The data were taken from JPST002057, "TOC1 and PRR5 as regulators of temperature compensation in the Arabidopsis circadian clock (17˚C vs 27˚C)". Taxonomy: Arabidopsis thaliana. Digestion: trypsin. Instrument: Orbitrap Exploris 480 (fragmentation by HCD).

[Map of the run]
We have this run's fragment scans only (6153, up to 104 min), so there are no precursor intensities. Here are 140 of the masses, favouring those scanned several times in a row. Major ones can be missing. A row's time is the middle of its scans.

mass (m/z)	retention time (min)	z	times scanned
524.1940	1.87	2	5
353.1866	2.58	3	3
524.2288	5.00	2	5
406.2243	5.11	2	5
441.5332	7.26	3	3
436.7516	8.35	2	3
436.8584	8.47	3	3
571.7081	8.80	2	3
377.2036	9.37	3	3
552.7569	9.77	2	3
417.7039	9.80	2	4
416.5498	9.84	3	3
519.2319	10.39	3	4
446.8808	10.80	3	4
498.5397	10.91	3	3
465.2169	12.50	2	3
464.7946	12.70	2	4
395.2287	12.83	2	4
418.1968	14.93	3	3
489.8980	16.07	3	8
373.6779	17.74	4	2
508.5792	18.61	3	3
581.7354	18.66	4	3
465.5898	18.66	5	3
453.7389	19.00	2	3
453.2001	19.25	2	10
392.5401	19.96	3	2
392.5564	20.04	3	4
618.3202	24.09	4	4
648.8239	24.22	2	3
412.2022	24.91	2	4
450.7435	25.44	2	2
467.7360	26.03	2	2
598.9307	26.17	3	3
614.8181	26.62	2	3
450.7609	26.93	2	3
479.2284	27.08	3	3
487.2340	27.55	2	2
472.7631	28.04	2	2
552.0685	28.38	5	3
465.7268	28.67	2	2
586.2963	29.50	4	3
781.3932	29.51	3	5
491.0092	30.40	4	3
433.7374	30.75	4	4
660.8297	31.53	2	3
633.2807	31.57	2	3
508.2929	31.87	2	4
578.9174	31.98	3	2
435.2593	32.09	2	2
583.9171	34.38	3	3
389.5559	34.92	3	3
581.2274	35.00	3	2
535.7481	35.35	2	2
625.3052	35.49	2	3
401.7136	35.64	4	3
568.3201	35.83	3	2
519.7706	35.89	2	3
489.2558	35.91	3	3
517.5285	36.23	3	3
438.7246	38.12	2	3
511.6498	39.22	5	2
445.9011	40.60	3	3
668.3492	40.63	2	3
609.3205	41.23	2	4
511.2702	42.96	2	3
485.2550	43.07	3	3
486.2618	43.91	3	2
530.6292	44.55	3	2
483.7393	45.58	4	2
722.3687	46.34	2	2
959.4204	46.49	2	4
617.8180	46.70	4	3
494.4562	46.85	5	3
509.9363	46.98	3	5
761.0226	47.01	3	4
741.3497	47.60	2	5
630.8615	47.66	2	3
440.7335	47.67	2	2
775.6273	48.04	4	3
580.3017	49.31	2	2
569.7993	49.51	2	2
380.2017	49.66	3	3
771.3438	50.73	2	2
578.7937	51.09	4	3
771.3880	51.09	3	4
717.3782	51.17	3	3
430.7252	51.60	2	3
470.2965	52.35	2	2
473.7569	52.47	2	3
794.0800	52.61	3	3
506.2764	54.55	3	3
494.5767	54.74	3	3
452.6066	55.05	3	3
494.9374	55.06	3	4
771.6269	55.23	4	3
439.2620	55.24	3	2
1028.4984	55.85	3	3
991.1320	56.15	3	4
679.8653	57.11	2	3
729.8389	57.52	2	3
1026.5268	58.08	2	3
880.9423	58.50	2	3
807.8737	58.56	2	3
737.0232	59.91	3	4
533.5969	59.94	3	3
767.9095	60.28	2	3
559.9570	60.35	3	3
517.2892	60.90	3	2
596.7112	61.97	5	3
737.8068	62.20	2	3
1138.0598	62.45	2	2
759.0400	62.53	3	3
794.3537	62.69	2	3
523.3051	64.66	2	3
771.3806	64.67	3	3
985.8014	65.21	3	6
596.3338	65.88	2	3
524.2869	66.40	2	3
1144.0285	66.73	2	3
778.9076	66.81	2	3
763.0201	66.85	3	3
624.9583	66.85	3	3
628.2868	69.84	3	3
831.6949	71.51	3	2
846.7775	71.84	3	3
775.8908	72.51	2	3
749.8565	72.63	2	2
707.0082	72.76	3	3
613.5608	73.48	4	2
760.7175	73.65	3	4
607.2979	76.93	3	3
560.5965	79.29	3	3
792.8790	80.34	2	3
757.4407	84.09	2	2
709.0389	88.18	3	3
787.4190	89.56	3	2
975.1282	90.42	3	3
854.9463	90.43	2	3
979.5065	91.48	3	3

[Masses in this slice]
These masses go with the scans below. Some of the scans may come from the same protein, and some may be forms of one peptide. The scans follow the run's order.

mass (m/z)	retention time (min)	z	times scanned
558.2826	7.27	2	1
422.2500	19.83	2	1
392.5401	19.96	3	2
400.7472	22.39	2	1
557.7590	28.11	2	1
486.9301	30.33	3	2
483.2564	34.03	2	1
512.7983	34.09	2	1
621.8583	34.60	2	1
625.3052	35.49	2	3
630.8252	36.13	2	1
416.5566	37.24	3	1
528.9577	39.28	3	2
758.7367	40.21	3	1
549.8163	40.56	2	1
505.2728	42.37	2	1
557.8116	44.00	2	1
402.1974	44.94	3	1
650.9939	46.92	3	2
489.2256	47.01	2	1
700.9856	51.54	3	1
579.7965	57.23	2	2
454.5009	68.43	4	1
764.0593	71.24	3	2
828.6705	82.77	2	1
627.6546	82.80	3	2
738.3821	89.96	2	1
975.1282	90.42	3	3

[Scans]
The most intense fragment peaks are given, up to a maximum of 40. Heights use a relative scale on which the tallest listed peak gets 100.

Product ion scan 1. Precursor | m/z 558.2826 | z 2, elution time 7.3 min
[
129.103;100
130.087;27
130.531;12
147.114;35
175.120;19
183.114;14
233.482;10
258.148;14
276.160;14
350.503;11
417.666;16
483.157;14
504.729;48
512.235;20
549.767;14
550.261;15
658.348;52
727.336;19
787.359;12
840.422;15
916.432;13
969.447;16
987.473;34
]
Call: KAEEPGDLEK
Probability: 99%
Source protein: Two-component response regulator-like APRR3 (APRR3, Q9LVG4)
Identified fragments:
[
129.103;100 y1-H2O+
130.087;27 y1-NH3+
130.531;12 n/a
147.114;35 y1+
175.120;19 n/a
183.114;14 b2-NH3+
233.482;10 n/a
258.148;14 y2-H2O+
276.160;14 y2+
350.503;11 n/a
417.666;16 n/a
483.157;14 n/a
504.729;48 n/a
512.235;20 n/a
549.767;14 precursor-NH3++
550.261;15 n/a
658.348;52 y6+
727.336;19 b7+
787.359;12 n/a
840.422;15 b8+
916.432;13 y8+
969.447;16 b9+
987.473;34 y9+
]

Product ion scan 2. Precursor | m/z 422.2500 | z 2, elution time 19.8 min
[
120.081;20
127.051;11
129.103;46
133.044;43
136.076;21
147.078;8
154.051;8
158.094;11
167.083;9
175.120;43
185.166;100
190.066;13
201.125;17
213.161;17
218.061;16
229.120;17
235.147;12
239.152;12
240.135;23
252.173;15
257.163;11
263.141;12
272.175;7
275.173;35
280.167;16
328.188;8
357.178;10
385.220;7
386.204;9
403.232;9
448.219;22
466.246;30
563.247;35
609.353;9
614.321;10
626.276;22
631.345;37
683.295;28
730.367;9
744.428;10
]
Call: VIDLQKQ
Probability: 99%
Source protein: Glutathione S-transferase F8, chloroplastic (GSTF8, Q96266)
Identified fragments:
[
120.081;20 n/a
127.051;11 n/a
129.103;46 n/a
133.044;43 n/a
136.076;21 n/a
147.078;8 y1+
154.051;8 n/a
158.094;11 n/a
167.083;9 n/a
175.120;43 n/a
185.166;100 a2+
190.066;13 n/a
201.125;17 n/a
213.161;17 b2+
218.061;16 n/a
229.120;17 n/a
235.147;12 n/a
239.152;12 n/a
240.135;23 n/a
252.173;15 n/a
257.163;11 y2-H2O+
263.141;12 n/a
272.175;7 n/a
275.173;35 y2+
280.167;16 n/a
328.188;8 b3+
357.178;10 int(DLQ)
385.220;7 y3-H2O+
386.204;9 y3-NH3+
403.232;9 y3+
448.219;22 n/a
466.246;30 n/a
563.247;35 n/a
609.353;9 n/a
614.321;10 y5-NH3+
626.276;22 n/a
631.345;37 y5+
683.295;28 n/a
730.367;9 n/a
744.428;10 y6+
]

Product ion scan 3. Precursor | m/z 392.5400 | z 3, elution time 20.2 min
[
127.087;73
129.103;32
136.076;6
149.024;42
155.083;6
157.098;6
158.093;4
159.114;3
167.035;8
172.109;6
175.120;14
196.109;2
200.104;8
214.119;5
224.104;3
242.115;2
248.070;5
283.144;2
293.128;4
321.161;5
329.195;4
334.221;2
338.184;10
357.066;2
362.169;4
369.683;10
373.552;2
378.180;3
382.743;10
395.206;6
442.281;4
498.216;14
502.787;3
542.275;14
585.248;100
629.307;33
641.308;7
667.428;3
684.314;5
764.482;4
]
Call: KFMKM(+15.99)GVYR
Probability: 85%
Source protein: At3g05675-like ankyrin-like domain-containing protein (AXX17_At2g08880, A0A178W0J1)
Identified fragments:
[
127.087;73 n/a
129.103;32 n/a
136.076;6 Y immonium
149.024;42 n/a
155.083;6 n/a
157.098;6 n/a
158.093;4 y1-NH3+
159.114;3 n/a
167.035;8 n/a
172.109;6 n/a
175.120;14 y1+
196.109;2 n/a
200.104;8 n/a
214.119;5 n/a
224.104;3 n/a
242.115;2 n/a
248.070;5 n/a
283.144;2 n/a
293.128;4 n/a
321.161;5 y5++
329.195;4 n/a
334.221;2 n/a
338.184;10 y2+
357.066;2 n/a
362.169;4 n/a
369.683;10 n/a
373.552;2 n/a
378.180;3 n/a
382.743;10 n/a
395.206;6 n/a
442.281;4 n/a
498.216;14 n/a
502.787;3 n/a
542.275;14 n/a
585.248;100 n/a
629.307;33 n/a
641.308;7 y5+
667.428;3 n/a
684.314;5 n/a
764.482;4 n/a
]
Likely also present: GPQEPPKLGPR/3 at m/z 392.56, with b2+ 155.083, y3+ 329.195, y4+ 442.281, y6+ 667.428, y7+ 764.482

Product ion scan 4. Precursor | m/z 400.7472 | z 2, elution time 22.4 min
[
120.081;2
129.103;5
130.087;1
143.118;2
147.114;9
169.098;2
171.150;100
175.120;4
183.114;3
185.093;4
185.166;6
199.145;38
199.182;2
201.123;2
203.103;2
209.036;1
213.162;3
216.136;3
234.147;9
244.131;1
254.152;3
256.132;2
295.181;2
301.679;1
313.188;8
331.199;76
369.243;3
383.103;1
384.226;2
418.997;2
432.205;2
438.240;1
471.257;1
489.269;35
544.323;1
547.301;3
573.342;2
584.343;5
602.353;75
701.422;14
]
Call: VVISAPSK
Probability: 99%
Source protein: Glyceraldehyde-3-phosphate dehydrogenase GAPC2, cytosolic (GAPC2, Q9FX54) (or a close relative)
Identified fragments:
[
120.081;2 n/a
129.103;5 y1-H2O+
130.087;1 y1-NH3+
143.118;2 n/a
147.114;9 y1+
169.098;2 int(AP)
171.150;100 a2+
175.120;4 n/a
183.114;3 int(IS-H2O)
185.093;4 int(PS)
185.166;6 int(VI-CO)
199.145;38 b2+
199.182;2 n/a
201.123;2 int(IS)
203.103;2 n/a
209.036;1 n/a
213.162;3 int(VI)
216.136;3 y2-H2O+
234.147;9 y2+
244.131;1 n/a
254.152;3 n/a
256.132;2 int(SAP)
295.181;2 n/a
301.679;1 y6++
313.188;8 y3-H2O+
331.199;76 y3+
369.243;3 n/a
383.103;1 n/a
384.226;2 y4-H2O+
418.997;2 n/a
432.205;2 n/a
438.240;1 n/a
471.257;1 y5-H2O+
489.269;35 y5+
544.323;1 n/a
547.301;3 n/a
573.342;2 n/a
584.343;5 y6-H2O+
602.353;75 y6+
701.422;14 y7+
]

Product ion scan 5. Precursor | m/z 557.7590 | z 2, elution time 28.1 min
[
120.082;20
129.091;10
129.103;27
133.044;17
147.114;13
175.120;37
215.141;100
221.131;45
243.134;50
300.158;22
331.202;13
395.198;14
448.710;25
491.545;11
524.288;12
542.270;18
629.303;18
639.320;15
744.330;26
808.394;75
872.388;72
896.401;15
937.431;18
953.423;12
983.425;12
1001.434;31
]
Call: IEGADSFM(+15.99)TK
Probability: 99%
Source protein: EP1-like glycoprotein 3 (At1g78850, Q9ZVA4) (or a close relative)
Identified fragments:
[
120.082;20 F immonium
129.091;10 n/a
129.103;27 y1-H2O+
133.044;17 n/a
147.114;13 y1+
175.120;37 n/a
215.141;100 a2+
221.131;45 n/a
243.134;50 b2+
300.158;22 b3+
331.202;13 y3-CH4SO+
395.198;14 y3+
448.710;25 n/a
491.545;11 n/a
524.288;12 n/a
542.270;18 y4+
629.303;18 y5+
639.320;15 n/a
744.330;26 y6+
808.394;75 y8-CH4SO+
872.388;72 y8+
896.401;15 n/a
937.431;18 y9-CH4SO+
953.423;12 n/a
983.425;12 y9-H2O+
1001.434;31 y9+
]

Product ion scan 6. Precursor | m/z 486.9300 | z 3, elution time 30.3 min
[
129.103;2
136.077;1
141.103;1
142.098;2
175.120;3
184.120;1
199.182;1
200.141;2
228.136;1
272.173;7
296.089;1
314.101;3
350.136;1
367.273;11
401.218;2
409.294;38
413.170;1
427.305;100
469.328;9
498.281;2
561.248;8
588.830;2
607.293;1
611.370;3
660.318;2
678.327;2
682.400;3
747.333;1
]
Call: APGGPPSNVAISHVR
Probability: 90%
Source protein: Fructokinase-like 1, chloroplastic (FLN1, Q9M394)
Identified fragments:
[
129.103;2 n/a
136.077;1 n/a
141.103;1 a2+
142.098;2 n/a
175.120;3 y1+
184.120;1 n/a
199.182;1 n/a
200.141;2 n/a
228.136;1 n/a
272.173;7 n/a
296.089;1 n/a
314.101;3 n/a
350.136;1 n/a
367.273;11 n/a
401.218;2 n/a
409.294;38 n/a
413.170;1 n/a
427.305;100 n/a
469.328;9 n/a
498.281;2 y4+
561.248;8 n/a
588.830;2 y11++
607.293;1 n/a
611.370;3 y5+
660.318;2 b8-H2O+
678.327;2 b8+
682.400;3 y6+
747.333;1 n/a
]

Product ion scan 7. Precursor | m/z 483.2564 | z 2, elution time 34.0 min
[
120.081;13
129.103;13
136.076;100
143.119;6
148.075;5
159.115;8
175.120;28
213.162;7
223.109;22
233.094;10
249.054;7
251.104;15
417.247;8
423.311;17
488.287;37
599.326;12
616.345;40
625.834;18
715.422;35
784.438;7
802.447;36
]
Call: YSVQALER
Probability: 99%
Source protein: Two-component response regulator-like APRR3 (APRR3, Q9LVG4)
Identified fragments:
[
120.081;13 n/a
129.103;13 n/a
136.076;100 Y immonium
143.119;6 n/a
148.075;5 n/a
159.115;8 n/a
175.120;28 y1+
213.162;7 n/a
223.109;22 a2+
233.094;10 b2-H2O+
249.054;7 n/a
251.104;15 b2+
417.247;8 y3+
423.311;17 n/a
488.287;37 y4+
599.326;12 n/a
616.345;40 y5+
625.834;18 n/a
715.422;35 n/a
784.438;7 y7-H2O+
802.447;36 y7+
]

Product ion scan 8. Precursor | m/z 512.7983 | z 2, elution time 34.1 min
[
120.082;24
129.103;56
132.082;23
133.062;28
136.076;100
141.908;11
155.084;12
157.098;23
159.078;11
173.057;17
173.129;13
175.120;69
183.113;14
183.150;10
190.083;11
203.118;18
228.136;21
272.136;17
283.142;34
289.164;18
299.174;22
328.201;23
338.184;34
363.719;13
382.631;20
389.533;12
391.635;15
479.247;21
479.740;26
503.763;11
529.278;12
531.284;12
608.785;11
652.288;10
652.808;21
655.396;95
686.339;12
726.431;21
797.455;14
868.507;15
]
Call: GVAAAPLVGGGR
Probability: 99%
Source protein: Beta-hexosaminidase 3 (HEXO3, Q8L7S6)
Identified fragments:
[
120.082;24 n/a
129.103;56 a2+
132.082;23 n/a
133.062;28 n/a
136.076;100 n/a
141.908;11 n/a
155.084;12 n/a
157.098;23 b2+
159.078;11 n/a
173.057;17 n/a
173.129;13 n/a
175.120;69 y1+
183.113;14 n/a
183.150;10 n/a
190.083;11 n/a
203.118;18 n/a
228.136;21 b3+
272.136;17 y3-NH3+
283.142;34 n/a
289.164;18 y3+
299.174;22 b4+
328.201;23 y7++
338.184;34 n/a
363.719;13 y8++
382.631;20 n/a
389.533;12 n/a
391.635;15 n/a
479.247;21 n/a
479.740;26 n/a
503.763;11 n/a
529.278;12 n/a
531.284;12 n/a
608.785;11 n/a
652.288;10 n/a
652.808;21 n/a
655.396;95 y7+
686.339;12 n/a
726.431;21 y8+
797.455;14 n/a
868.507;15 y10+
]

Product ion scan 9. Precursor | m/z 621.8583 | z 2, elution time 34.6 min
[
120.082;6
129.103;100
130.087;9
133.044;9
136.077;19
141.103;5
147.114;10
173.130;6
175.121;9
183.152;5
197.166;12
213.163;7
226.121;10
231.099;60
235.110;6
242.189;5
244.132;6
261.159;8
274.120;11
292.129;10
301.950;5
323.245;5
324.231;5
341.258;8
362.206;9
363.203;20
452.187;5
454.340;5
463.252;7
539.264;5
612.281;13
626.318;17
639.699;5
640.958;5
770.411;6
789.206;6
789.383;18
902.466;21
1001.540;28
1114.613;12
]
Call: KLVLYYTTNK
Probability: 99%
Source protein: EP1-like glycoprotein 3 (At1g78850, Q9ZVA4) (or a close relative)
Identified fragments:
[
120.082;6 n/a
129.103;100 y1-H2O+
130.087;9 y1-NH3+
133.044;9 n/a
136.077;19 Y immonium
141.103;5 n/a
147.114;10 y1+
173.130;6 n/a
175.121;9 n/a
183.152;5 n/a
197.166;12 n/a
213.163;7 n/a
226.121;10 n/a
231.099;60 n/a
235.110;6 n/a
242.189;5 b2+
244.132;6 y2-NH3+
261.159;8 y2+
274.120;11 n/a
292.129;10 n/a
301.950;5 n/a
323.245;5 b3-H2O+
324.231;5 b3-NH3+
341.258;8 b3+
362.206;9 y3+
363.203;20 n/a
452.187;5 n/a
454.340;5 b4+
463.252;7 y4+
539.264;5 n/a
612.281;13 n/a
626.318;17 y5+
639.699;5 n/a
640.958;5 n/a
770.411;6 n/a
789.206;6 n/a
789.383;18 y6+
902.466;21 y7+
1001.540;28 y8+
1114.613;12 y9+
]

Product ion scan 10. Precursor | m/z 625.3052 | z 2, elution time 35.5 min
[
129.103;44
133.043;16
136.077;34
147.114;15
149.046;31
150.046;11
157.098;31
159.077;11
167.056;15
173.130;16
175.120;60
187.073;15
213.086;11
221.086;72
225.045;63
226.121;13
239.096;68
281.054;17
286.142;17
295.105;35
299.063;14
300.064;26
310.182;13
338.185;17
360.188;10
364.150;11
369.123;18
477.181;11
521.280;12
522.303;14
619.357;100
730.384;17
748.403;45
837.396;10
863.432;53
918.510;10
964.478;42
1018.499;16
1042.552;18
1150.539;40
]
Call: VGETDEPAIYR
Probability: 99%
Source protein: Dolichyl-diphosphooligosaccharide--protein glycosyltransferase 48 kDa subunit (OST48, Q944K2)
Identified fragments:
[
129.103;44 a2+
133.043;16 n/a
136.077;34 Y immonium
147.114;15 n/a
149.046;31 n/a
150.046;11 n/a
157.098;31 b2+
159.077;11 int(GE-CO)
167.056;15 n/a
173.130;16 n/a
175.120;60 y1+
187.073;15 int(GE)
213.086;11 n/a
221.086;72 n/a
225.045;63 n/a
226.121;13 n/a
239.096;68 n/a
281.054;17 n/a
286.142;17 b3+
295.105;35 n/a
299.063;14 n/a
300.064;26 n/a
310.182;13 y5++
338.185;17 y2+
360.188;10 n/a
364.150;11 n/a
369.123;18 n/a
477.181;11 n/a
521.280;12 n/a
522.303;14 y4+
619.357;100 y5+
730.384;17 y6-H2O+
748.403;45 y6+
837.396;10 n/a
863.432;53 y7+
918.510;10 n/a
964.478;42 y8+
1018.499;16 n/a
1042.552;18 n/a
1150.539;40 y10+
]

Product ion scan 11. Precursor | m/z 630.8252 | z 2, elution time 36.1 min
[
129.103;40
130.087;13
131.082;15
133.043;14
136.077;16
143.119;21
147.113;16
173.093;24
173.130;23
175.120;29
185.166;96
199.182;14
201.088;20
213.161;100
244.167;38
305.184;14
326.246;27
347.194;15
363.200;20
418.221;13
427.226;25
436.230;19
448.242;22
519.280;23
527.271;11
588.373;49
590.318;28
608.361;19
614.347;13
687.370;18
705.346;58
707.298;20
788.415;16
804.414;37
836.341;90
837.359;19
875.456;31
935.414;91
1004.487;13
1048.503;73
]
Call: VLLVENDDSTR
Probability: 99%
Source protein: Two-component response regulator-like APRR3 (APRR3, Q9LVG4)
Identified fragments:
[
129.103;40 n/a
130.087;13 n/a
131.082;15 n/a
133.043;14 n/a
136.077;16 n/a
143.119;21 n/a
147.113;16 n/a
173.093;24 n/a
173.130;23 n/a
175.120;29 y1+
185.166;96 a2+
199.182;14 n/a
201.088;20 n/a
213.161;100 b2+
244.167;38 n/a
305.184;14 n/a
326.246;27 b3+
347.194;15 n/a
363.200;20 y3+
418.221;13 n/a
427.226;25 n/a
436.230;19 n/a
448.242;22 n/a
519.280;23 n/a
527.271;11 n/a
588.373;49 n/a
590.318;28 n/a
608.361;19 n/a
614.347;13 n/a
687.370;18 n/a
705.346;58 n/a
707.298;20 y6+
788.415;16 n/a
804.414;37 n/a
836.341;90 y7+
837.359;19 n/a
875.456;31 n/a
935.414;91 y8+
1004.487;13 n/a
1048.503;73 y9+
]

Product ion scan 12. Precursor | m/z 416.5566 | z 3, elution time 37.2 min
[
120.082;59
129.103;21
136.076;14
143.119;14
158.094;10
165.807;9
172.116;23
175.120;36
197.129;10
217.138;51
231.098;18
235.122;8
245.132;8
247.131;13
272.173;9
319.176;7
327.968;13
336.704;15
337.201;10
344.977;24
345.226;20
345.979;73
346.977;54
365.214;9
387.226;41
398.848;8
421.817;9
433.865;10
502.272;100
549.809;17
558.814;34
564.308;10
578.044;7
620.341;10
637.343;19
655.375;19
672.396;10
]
Call: MLTETPFRPR
Probability: 99%
Source protein: COX VIIa-like protein (C24_LOCUS18713, A0A5S9XUR7)
Identified fragments:
[
120.082;59 F immonium
129.103;21 n/a
136.076;14 n/a
143.119;14 n/a
158.094;10 y1-NH3+
165.807;9 n/a
172.116;23 n/a
175.120;36 y1+
197.129;10 n/a
217.138;51 a2+
231.098;18 int(TE)
235.122;8 n/a
245.132;8 b2+
247.131;13 n/a
272.173;9 y2+
319.176;7 n/a
327.968;13 n/a
336.704;15 y5++
337.201;10 n/a
344.977;24 n/a
345.226;20 n/a
345.979;73 n/a
346.977;54 n/a
365.214;9 n/a
387.226;41 y6++
398.848;8 n/a
421.817;9 n/a
433.865;10 n/a
502.272;100 y8++
549.809;17 y9-H2O++
558.814;34 y9++
564.308;10 n/a
578.044;7 n/a
620.341;10 n/a
637.343;19 n/a
655.375;19 y5-NH3+
672.396;10 y5+
]

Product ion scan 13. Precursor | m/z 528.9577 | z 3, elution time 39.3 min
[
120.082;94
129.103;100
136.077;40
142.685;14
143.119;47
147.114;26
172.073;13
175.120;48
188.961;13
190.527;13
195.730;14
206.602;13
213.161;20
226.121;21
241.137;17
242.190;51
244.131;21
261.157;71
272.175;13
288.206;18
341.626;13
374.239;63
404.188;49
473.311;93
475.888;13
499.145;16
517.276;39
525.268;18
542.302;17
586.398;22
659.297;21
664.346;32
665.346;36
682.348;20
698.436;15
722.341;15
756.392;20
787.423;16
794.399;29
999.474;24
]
Call: LKDANVDDQIVLNK
Probability: 99%
Source protein: Large ribosomal subunit protein bL21c (RPL21, P51412)
Identified fragments:
[
120.082;94 n/a
129.103;100 y1-H2O+
136.077;40 n/a
142.685;14 n/a
143.119;47 n/a
147.114;26 y1+
172.073;13 n/a
175.120;48 n/a
188.961;13 n/a
190.527;13 n/a
195.730;14 n/a
206.602;13 n/a
213.161;20 n/a
226.121;21 n/a
241.137;17 n/a
242.190;51 b2+
244.131;21 y2-NH3+
261.157;71 y2+
272.175;13 n/a
288.206;18 n/a
341.626;13 n/a
374.239;63 y3+
404.188;49 n/a
473.311;93 y4+
475.888;13 n/a
499.145;16 n/a
517.276;39 n/a
525.268;18 b5-NH3+
542.302;17 b5+
586.398;22 y5+
659.297;21 n/a
664.346;32 n/a
665.346;36 n/a
682.348;20 n/a
698.436;15 n/a
722.341;15 n/a
756.392;20 b7+
787.423;16 n/a
794.399;29 n/a
999.474;24 b9+
]

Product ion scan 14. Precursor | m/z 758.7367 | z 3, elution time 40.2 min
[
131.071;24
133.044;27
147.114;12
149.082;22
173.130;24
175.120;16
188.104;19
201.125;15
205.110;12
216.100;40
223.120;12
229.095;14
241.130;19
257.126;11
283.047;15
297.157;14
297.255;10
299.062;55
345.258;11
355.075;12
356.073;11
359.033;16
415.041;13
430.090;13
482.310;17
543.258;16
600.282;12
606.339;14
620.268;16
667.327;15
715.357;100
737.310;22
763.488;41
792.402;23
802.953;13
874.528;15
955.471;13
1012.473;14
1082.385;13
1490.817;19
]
Call: NTNNVQISQQQQQPLAHVVK
Probability: 90%
Source protein: Two-component response regulator-like APRR3 (APRR3, Q9LVG4)
Identified fragments:
[
131.071;24 n/a
133.044;27 n/a
147.114;12 y1+
149.082;22 n/a
173.130;24 y3++
175.120;16 n/a
188.104;19 a2+
201.125;15 n/a
205.110;12 n/a
216.100;40 b2+
223.120;12 n/a
229.095;14 n/a
241.130;19 n/a
257.126;11 n/a
283.047;15 n/a
297.157;14 n/a
297.255;10 n/a
299.062;55 n/a
345.258;11 n/a
355.075;12 n/a
356.073;11 n/a
359.033;16 n/a
415.041;13 n/a
430.090;13 n/a
482.310;17 y4+
543.258;16 b5+
600.282;12 n/a
606.339;14 n/a
620.268;16 n/a
667.327;15 n/a
715.357;100 n/a
737.310;22 n/a
763.488;41 y7+
792.402;23 n/a
802.953;13 n/a
874.528;15 y8-NH3+
955.471;13 n/a
1012.473;14 n/a
1082.385;13 n/a
1490.817;19 y13+
]

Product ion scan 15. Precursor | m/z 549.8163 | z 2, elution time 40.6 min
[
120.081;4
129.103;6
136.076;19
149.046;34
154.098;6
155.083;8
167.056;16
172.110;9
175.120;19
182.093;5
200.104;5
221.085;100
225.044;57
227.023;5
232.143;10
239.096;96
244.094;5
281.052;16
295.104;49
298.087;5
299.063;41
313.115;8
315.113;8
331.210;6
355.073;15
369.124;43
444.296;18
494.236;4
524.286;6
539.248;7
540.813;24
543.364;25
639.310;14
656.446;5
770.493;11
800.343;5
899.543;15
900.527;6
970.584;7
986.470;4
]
Call: QAENIVLVGR
Probability: 99%
Source protein: Immune-associated nucleotide-binding protein 7 (IAN7, Q9C8V2)
Identified fragments:
[
120.081;4 n/a
129.103;6 n/a
136.076;19 n/a
149.046;34 n/a
154.098;6 n/a
155.083;8 n/a
167.056;16 n/a
172.110;9 a2+
175.120;19 y1+
182.093;5 b2-H2O+
200.104;5 b2+
221.085;100 n/a
225.044;57 n/a
227.023;5 n/a
232.143;10 y2+
239.096;96 n/a
244.094;5 n/a
281.052;16 n/a
295.104;49 n/a
298.087;5 n/a
299.063;41 n/a
313.115;8 n/a
315.113;8 n/a
331.210;6 y3+
355.073;15 n/a
369.124;43 n/a
444.296;18 y4+
494.236;4 n/a
524.286;6 n/a
539.248;7 b5-NH3+
540.813;24 precursor-H2O++
543.364;25 y5+
639.310;14 n/a
656.446;5 y6+
770.493;11 y7+
800.343;5 n/a
899.543;15 y8+
900.527;6 n/a
970.584;7 n/a
986.470;4 n/a
]

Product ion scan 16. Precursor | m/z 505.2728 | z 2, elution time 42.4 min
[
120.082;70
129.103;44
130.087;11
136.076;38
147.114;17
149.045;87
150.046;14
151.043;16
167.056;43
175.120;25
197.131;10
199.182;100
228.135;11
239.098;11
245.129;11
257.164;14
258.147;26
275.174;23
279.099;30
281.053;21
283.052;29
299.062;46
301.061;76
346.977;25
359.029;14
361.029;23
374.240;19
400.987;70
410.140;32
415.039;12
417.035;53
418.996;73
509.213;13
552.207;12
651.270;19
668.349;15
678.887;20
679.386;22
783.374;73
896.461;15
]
Call: LIDYMVQK
Probability: 99%
Source protein: Beta-glucosidase 44 (BGLU44, Q9LV33)
Identified fragments:
[
120.082;70 n/a
129.103;44 y1-H2O+
130.087;11 y1-NH3+
136.076;38 Y immonium
147.114;17 y1+
149.045;87 n/a
150.046;14 n/a
151.043;16 n/a
167.056;43 n/a
175.120;25 n/a
197.131;10 n/a
199.182;100 a2+
228.135;11 n/a
239.098;11 n/a
245.129;11 n/a
257.164;14 y2-H2O+
258.147;26 y2-NH3+
275.174;23 y2+
279.099;30 n/a
281.053;21 n/a
283.052;29 n/a
299.062;46 n/a
301.061;76 n/a
346.977;25 n/a
359.029;14 n/a
361.029;23 n/a
374.240;19 y3+
400.987;70 n/a
410.140;32 int(DYM)
415.039;12 n/a
417.035;53 n/a
418.996;73 n/a
509.213;13 int(DYMV)
552.207;12 n/a
651.270;19 n/a
668.349;15 y5+
678.887;20 n/a
679.386;22 n/a
783.374;73 y6+
896.461;15 y7+
]

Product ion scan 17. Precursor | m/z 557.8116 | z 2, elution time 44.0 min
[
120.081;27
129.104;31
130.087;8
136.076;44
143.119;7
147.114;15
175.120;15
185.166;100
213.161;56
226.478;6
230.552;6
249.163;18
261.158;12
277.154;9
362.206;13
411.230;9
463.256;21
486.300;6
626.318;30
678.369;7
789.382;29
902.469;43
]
Against scan 9, the neutral mass is about 128.09 Da lighter. The peaks in common include scan 9's y1+, y2+, y3+, y4+, y5+, y6+ and y7+. Shifted by that mass: that scan's b3+ to 213.161 (b2+ here).
Call: LVLYYTTNK
Probability: 99%
Source protein: EP1-like glycoprotein 3 (At1g78850, Q9ZVA4) (or a close relative)
Identified fragments:
[
120.081;27 n/a
129.104;31 y1-H2O+
130.087;8 y1-NH3+
136.076;44 Y immonium
143.119;7 n/a
147.114;15 y1+
175.120;15 n/a
185.166;100 a2+
213.161;56 b2+
226.478;6 n/a
230.552;6 n/a
249.163;18 int(LY-CO)
261.158;12 y2+
277.154;9 int(LY)
362.206;13 y3+
411.230;9 n/a
463.256;21 y4+
486.300;6 n/a
626.318;30 y5+
678.369;7 n/a
789.382;29 y6+
902.469;43 y7+
]

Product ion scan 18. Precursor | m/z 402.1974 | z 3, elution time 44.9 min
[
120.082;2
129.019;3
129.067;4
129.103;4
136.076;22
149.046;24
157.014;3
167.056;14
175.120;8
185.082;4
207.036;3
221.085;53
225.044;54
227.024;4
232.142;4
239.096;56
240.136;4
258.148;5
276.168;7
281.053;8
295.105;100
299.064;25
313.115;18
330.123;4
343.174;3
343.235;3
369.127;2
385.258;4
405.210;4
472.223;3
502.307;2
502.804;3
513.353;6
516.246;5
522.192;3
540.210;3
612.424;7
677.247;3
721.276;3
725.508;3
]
Call: no peptide assigned

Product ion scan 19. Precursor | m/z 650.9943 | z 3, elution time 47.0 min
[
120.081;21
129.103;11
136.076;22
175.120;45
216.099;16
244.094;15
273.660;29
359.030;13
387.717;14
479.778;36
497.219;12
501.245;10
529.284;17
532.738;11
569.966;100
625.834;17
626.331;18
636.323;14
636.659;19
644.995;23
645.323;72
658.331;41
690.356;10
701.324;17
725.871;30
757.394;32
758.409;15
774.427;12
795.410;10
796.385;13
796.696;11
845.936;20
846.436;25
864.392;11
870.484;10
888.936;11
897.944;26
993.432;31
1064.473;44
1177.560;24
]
Call: VAAFEWTGDSIVYSHLR
Probability: 40%
Other possibilities: RWYRLASGNFFYSQR, probability 15%
Source protein: Probable galactinol--sucrose galactosyltransferase 1 (RFS1, Q84VX0), if the peptide is right
Identified fragments for the first candidate:
[
120.081;21 F immonium
129.103;11 n/a
136.076;22 Y immonium
175.120;45 y1+
216.099;16 n/a
244.094;15 n/a
273.660;29 n/a
359.030;13 n/a
387.717;14 y6++
479.778;36 n/a
497.219;12 n/a
501.245;10 int(YSHL)
529.284;17 n/a
532.738;11 n/a
569.966;100 n/a
625.834;17 n/a
626.331;18 n/a
636.323;14 n/a
636.659;19 n/a
644.995;23 precursor-H2O+++
645.323;72 precursor-NH3+++
658.331;41 y5-NH3+
690.356;10 n/a
701.324;17 n/a
725.871;30 n/a
757.394;32 y6-NH3+
758.409;15 n/a
774.427;12 y6+
795.410;10 n/a
796.385;13 n/a
796.696;11 n/a
845.936;20 n/a
846.436;25 n/a
864.392;11 n/a
870.484;10 y7-NH3+
888.936;11 b16++
897.944;26 n/a
993.432;31 n/a
1064.473;44 b10+
1177.560;24 b11+
]

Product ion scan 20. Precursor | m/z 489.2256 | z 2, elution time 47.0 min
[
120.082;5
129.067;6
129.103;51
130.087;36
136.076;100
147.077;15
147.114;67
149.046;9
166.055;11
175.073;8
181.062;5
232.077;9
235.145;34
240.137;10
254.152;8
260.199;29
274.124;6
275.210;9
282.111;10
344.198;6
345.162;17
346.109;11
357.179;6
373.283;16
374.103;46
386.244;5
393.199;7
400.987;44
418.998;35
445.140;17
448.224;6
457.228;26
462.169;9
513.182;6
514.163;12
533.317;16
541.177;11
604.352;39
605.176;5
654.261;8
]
Call: (-17.03)-QDM(+15.99)AC(+57.02)LLK
Probability: 99%
Identified fragments:
[
120.082;5 n/a
129.067;6 n/a
129.103;51 y1-H2O+
130.087;36 y1-NH3+
136.076;100 n/a
147.077;15 n/a
147.114;67 y1+
149.046;9 n/a
166.055;11 n/a
175.073;8 n/a
181.062;5 n/a
232.077;9 n/a
235.145;34 n/a
240.137;10 n/a
254.152;8 n/a
260.199;29 y2+
274.124;6 n/a
275.210;9 n/a
282.111;10 n/a
344.198;6 n/a
345.162;17 int(AC(+57.02)L)
346.109;11 a3+
357.179;6 n/a
373.283;16 y3+
374.103;46 b3+
386.244;5 n/a
393.199;7 n/a
400.987;44 n/a
418.998;35 n/a
445.140;17 b4+
448.224;6 n/a
457.228;26 precursor-CH4SO++
462.169;9 n/a
513.182;6 n/a
514.163;12 n/a
533.317;16 y4+
541.177;11 b5-CH4SO+
604.352;39 y5+
605.176;5 b5+
654.261;8 b6-CH4SO+
]

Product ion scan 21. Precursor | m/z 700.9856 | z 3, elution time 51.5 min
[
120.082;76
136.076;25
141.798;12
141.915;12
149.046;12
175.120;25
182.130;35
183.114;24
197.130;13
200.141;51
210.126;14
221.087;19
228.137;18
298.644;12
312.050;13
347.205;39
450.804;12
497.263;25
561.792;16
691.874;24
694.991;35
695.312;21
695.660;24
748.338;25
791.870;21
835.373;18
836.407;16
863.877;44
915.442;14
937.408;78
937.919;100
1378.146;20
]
Call: QVFGSSEEDEFRVEDTAR
Probability: 90%
Source protein: Two-component response regulator-like APRR3 (APRR3, Q9LVG4)
Identified fragments:
[
120.082;76 F immonium
136.076;25 n/a
141.798;12 n/a
141.915;12 n/a
149.046;12 n/a
175.120;25 y1+
182.130;35 n/a
183.114;24 n/a
197.130;13 n/a
200.141;51 a2+
210.126;14 b2-H2O+
221.087;19 n/a
228.137;18 b2+
298.644;12 n/a
312.050;13 n/a
347.205;39 y3+
450.804;12 n/a
497.263;25 y8++
561.792;16 n/a
691.874;24 n/a
694.991;35 precursor-H2O+++
695.312;21 precursor-NH3+++
695.660;24 n/a
748.338;25 y12++
791.870;21 n/a
835.373;18 y14++
836.407;16 n/a
863.877;44 y15++
915.442;14 n/a
937.408;78 y16++
937.919;100 n/a
1378.146;20 n/a
]

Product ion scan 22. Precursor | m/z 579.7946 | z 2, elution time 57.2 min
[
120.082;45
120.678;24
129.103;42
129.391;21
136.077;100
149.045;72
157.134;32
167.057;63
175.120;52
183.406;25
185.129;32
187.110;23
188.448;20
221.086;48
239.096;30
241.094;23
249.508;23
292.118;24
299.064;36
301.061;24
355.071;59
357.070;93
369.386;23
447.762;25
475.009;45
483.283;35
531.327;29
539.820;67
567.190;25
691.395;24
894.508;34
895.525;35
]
Call: unassigned

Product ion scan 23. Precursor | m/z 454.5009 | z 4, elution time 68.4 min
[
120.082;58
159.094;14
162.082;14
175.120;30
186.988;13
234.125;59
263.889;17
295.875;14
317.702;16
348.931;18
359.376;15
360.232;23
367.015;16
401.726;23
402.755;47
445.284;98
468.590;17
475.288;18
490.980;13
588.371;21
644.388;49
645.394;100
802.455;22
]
Call: no peptide assigned

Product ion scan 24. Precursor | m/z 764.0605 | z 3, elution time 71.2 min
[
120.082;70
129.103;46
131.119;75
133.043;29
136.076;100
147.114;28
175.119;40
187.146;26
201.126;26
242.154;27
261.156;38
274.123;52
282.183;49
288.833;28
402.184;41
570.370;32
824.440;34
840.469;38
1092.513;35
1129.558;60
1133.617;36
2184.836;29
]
Call: LC(+57.02)QIEDGDIIC(+57.02)FQKPLVNK
Probability: 90%
Source protein: Ubiquitin C-terminal hydrolase 12 (UBP12, Q9FPT1)
Identified fragments:
[
120.082;70 F immonium
129.103;46 y1-H2O+
131.119;75 n/a
133.043;29 C(cam) immonium
136.076;100 n/a
147.114;28 y1+
175.119;40 n/a
187.146;26 n/a
201.126;26 n/a
242.154;27 n/a
261.156;38 y2+
274.123;52 b2+
282.183;49 n/a
288.833;28 n/a
402.184;41 b3+
570.370;32 y5+
824.440;34 n/a
840.469;38 n/a
1092.513;35 n/a
1129.558;60 n/a
1133.617;36 y9+
2184.836;29 n/a
]

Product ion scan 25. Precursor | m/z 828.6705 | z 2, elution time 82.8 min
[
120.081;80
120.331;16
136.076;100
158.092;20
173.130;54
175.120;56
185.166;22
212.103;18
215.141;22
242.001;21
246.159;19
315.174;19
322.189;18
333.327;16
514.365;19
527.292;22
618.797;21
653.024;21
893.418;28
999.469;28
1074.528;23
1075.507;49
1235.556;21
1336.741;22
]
Call: not identified

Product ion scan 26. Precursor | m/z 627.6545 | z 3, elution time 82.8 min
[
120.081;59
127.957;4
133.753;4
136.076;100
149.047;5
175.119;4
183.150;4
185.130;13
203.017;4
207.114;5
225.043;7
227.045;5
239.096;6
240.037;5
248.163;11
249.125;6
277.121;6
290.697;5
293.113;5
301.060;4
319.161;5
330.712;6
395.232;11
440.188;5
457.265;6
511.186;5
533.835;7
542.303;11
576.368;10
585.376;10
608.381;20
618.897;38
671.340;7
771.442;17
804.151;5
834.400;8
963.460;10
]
Call: TPKPIAYFEYEFFTK
Probability: 99%
Source protein: EP1-like glycoprotein 3 (At1g78850, Q9ZVA4)
Identified fragments:
[
120.081;59 F immonium
127.957;4 n/a
133.753;4 n/a
136.076;100 Y immonium
149.047;5 n/a
175.119;4 n/a
183.150;4 n/a
185.130;13 int(IA)
203.017;4 n/a
207.114;5 n/a
225.043;7 n/a
227.045;5 n/a
239.096;6 n/a
240.037;5 n/a
248.163;11 y2+
249.125;6 int(FT)
277.121;6 int(FE)
290.697;5 n/a
293.113;5 int(EY)
301.060;4 n/a
319.161;5 n/a
330.712;6 n/a
395.232;11 y3+
440.188;5 int(YFE)
457.265;6 n/a
511.186;5 n/a
533.835;7 n/a
542.303;11 y4+
576.368;10 n/a
585.376;10 n/a
608.381;20 b6+
618.897;38 n/a
671.340;7 y5+
771.442;17 b7+
804.151;5 n/a
834.400;8 y6+
963.460;10 y7+
]

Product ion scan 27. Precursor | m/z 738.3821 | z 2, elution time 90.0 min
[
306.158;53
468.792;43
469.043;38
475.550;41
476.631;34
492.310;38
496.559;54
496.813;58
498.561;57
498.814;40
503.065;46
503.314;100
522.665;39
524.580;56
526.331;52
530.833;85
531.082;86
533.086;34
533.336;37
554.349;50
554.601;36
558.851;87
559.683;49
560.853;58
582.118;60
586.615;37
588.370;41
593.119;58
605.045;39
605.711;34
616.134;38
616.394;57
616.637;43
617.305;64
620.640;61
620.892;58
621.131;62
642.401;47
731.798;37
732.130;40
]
Call: DLQFELIPVDMR
Probability: 60%
Source protein: Glutathione S-transferase F8, chloroplastic (GSTF8, Q96266), if the peptide is right
Identified fragments:
[
306.158;53 y2+
468.792;43 n/a
469.043;38 n/a
475.550;41 n/a
476.631;34 n/a
492.310;38 n/a
496.559;54 n/a
496.813;58 n/a
498.561;57 n/a
498.814;40 n/a
503.065;46 n/a
503.314;100 n/a
522.665;39 n/a
524.580;56 n/a
526.331;52 n/a
530.833;85 n/a
531.082;86 n/a
533.086;34 n/a
533.336;37 n/a
554.349;50 n/a
554.601;36 n/a
558.851;87 n/a
559.683;49 n/a
560.853;58 n/a
582.118;60 n/a
586.615;37 n/a
588.370;41 n/a
593.119;58 n/a
605.045;39 n/a
605.711;34 n/a
616.134;38 n/a
616.394;57 n/a
616.637;43 n/a
617.305;64 y5+
620.640;61 n/a
620.892;58 n/a
621.131;62 n/a
642.401;47 n/a
731.798;37 n/a
732.130;40 n/a
]

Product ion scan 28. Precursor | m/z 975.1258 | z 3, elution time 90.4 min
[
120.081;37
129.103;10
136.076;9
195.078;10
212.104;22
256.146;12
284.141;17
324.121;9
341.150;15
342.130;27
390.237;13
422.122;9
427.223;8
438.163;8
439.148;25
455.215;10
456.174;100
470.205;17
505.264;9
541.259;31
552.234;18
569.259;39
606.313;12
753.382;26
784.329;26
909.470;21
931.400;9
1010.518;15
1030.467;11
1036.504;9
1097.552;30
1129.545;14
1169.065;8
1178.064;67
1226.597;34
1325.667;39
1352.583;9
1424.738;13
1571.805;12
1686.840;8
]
Call: NPEDIPWGEAGADFVVESTGVFTDKDK
Probability: 99%
Source protein: Glyceraldehyde-3-phosphate dehydrogenase GAPC2, cytosolic (GAPC2, Q9FX54)
Identified fragments:
[
120.081;37 F immonium
129.103;10 y1-H2O+
136.076;9 n/a
195.078;10 b2-NH3+
212.104;22 b2+
256.146;12 int(PW-CO)
284.141;17 int(PW)
324.121;9 b3-NH3+
341.150;15 b3+
342.130;27 int(PED)
390.237;13 y3+
422.122;9 n/a
427.223;8 n/a
438.163;8 b4-H2O+
439.148;25 b4-NH3+
455.215;10 int(PEDI)
456.174;100 b4+
470.205;17 int(PWGE)
505.264;9 y4+
541.259;31 n/a
552.234;18 b5-NH3+
569.259;39 b5+
606.313;12 y5+
753.382;26 y6+
784.329;26 n/a
909.470;21 y8+
931.400;9 n/a
1010.518;15 y9+
1030.467;11 n/a
1036.504;9 y20++
1097.552;30 y10+
1129.545;14 y21++
1169.065;8 y22-H2O++
1178.064;67 y22++
1226.597;34 y11+
1325.667;39 y12+
1352.583;9 b13+
1424.738;13 y13+
1571.805;12 y14+
1686.840;8 y15+
]

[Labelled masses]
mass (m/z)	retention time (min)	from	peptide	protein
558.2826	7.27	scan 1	KAEEPGDLEK	APRR3
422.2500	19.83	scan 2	VIDLQKQ	GSTF8
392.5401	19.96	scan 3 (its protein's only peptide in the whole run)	KFMKM(+15.99)GVYR	At3g05675-like ankyrin-like domain-containing protein (A0A178W0J1) (rests on one peptide)
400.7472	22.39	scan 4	VVISAPSK	GAPC2 (or a close relative)
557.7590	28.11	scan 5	IEGADSFM(+15.99)TK	At1g78850 (or a close relative)
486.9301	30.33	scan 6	APGGPPSNVAISHVR	FLN1
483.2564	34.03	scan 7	YSVQALER	APRR3
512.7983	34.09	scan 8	GVAAAPLVGGGR	HEXO3
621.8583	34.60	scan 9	KLVLYYTTNK	At1g78850 (or a close relative)
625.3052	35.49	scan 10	VGETDEPAIYR	OST48
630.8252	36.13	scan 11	VLLVENDDSTR	APRR3
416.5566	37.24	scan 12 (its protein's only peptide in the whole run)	MLTETPFRPR	COX VIIa-like protein (A0A5S9XUR7) (rests on one peptide)
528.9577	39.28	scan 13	LKDANVDDQIVLNK	RPL21
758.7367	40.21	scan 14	NTNNVQISQQQQQPLAHVVK	APRR3
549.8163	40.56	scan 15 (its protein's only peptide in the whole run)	QAENIVLVGR	IAN7 (rests on one peptide)
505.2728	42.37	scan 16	LIDYMVQK	BGLU44
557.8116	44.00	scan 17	LVLYYTTNK	At1g78850 (or a close relative)
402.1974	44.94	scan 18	not assigned	-
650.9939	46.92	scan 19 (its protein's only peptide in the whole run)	VAAFEWTGDSIVYSHLR (only a guess)	RFS1, if the peptide is right (rests on one peptide)
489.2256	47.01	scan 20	(-17.03)-QDM(+15.99)AC(+57.02)LLK	-
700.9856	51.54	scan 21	QVFGSSEEDEFRVEDTAR	APRR3
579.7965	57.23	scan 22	not assigned	-
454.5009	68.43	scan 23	not assigned	-
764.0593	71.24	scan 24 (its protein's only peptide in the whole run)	LC(+57.02)QIEDGDIIC(+57.02)FQKPLVNK	UBP12 (rests on one peptide)
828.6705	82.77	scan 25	not assigned	-
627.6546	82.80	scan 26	TPKPIAYFEYEFFTK	At1g78850
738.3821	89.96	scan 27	DLQFELIPVDMR (uncertain)	GSTF8, if the peptide is right
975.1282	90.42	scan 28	NPEDIPWGEAGADFVVESTGVFTDKDK	GAPC2

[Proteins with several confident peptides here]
- Scans 1, 7, 11, 14 and 21: 5 peptides of Two-component response regulator-like APRR3 (APRR3, Q9LVG4). These scans cover residues 17-54, 66-76, 308-317 and 321-328 of its 495 residues.
- Scans 4 and 28: 2 peptides of Glyceraldehyde-3-phosphate dehydrogenase GAPC2, cytosolic (GAPC2, Q9FX54). These scans cover residues 85-111 and 123-130 of its 338 residues. 1 of the peptides could also come from a close relative.
- Scans 5, 9, 17 and 26: 4 peptides of EP1-like glycoprotein 3 (At1g78850, Q9ZVA4). These scans cover residues 201-225 and 366-375 of its 441 residues. 3 of the peptides could also come from a close relative.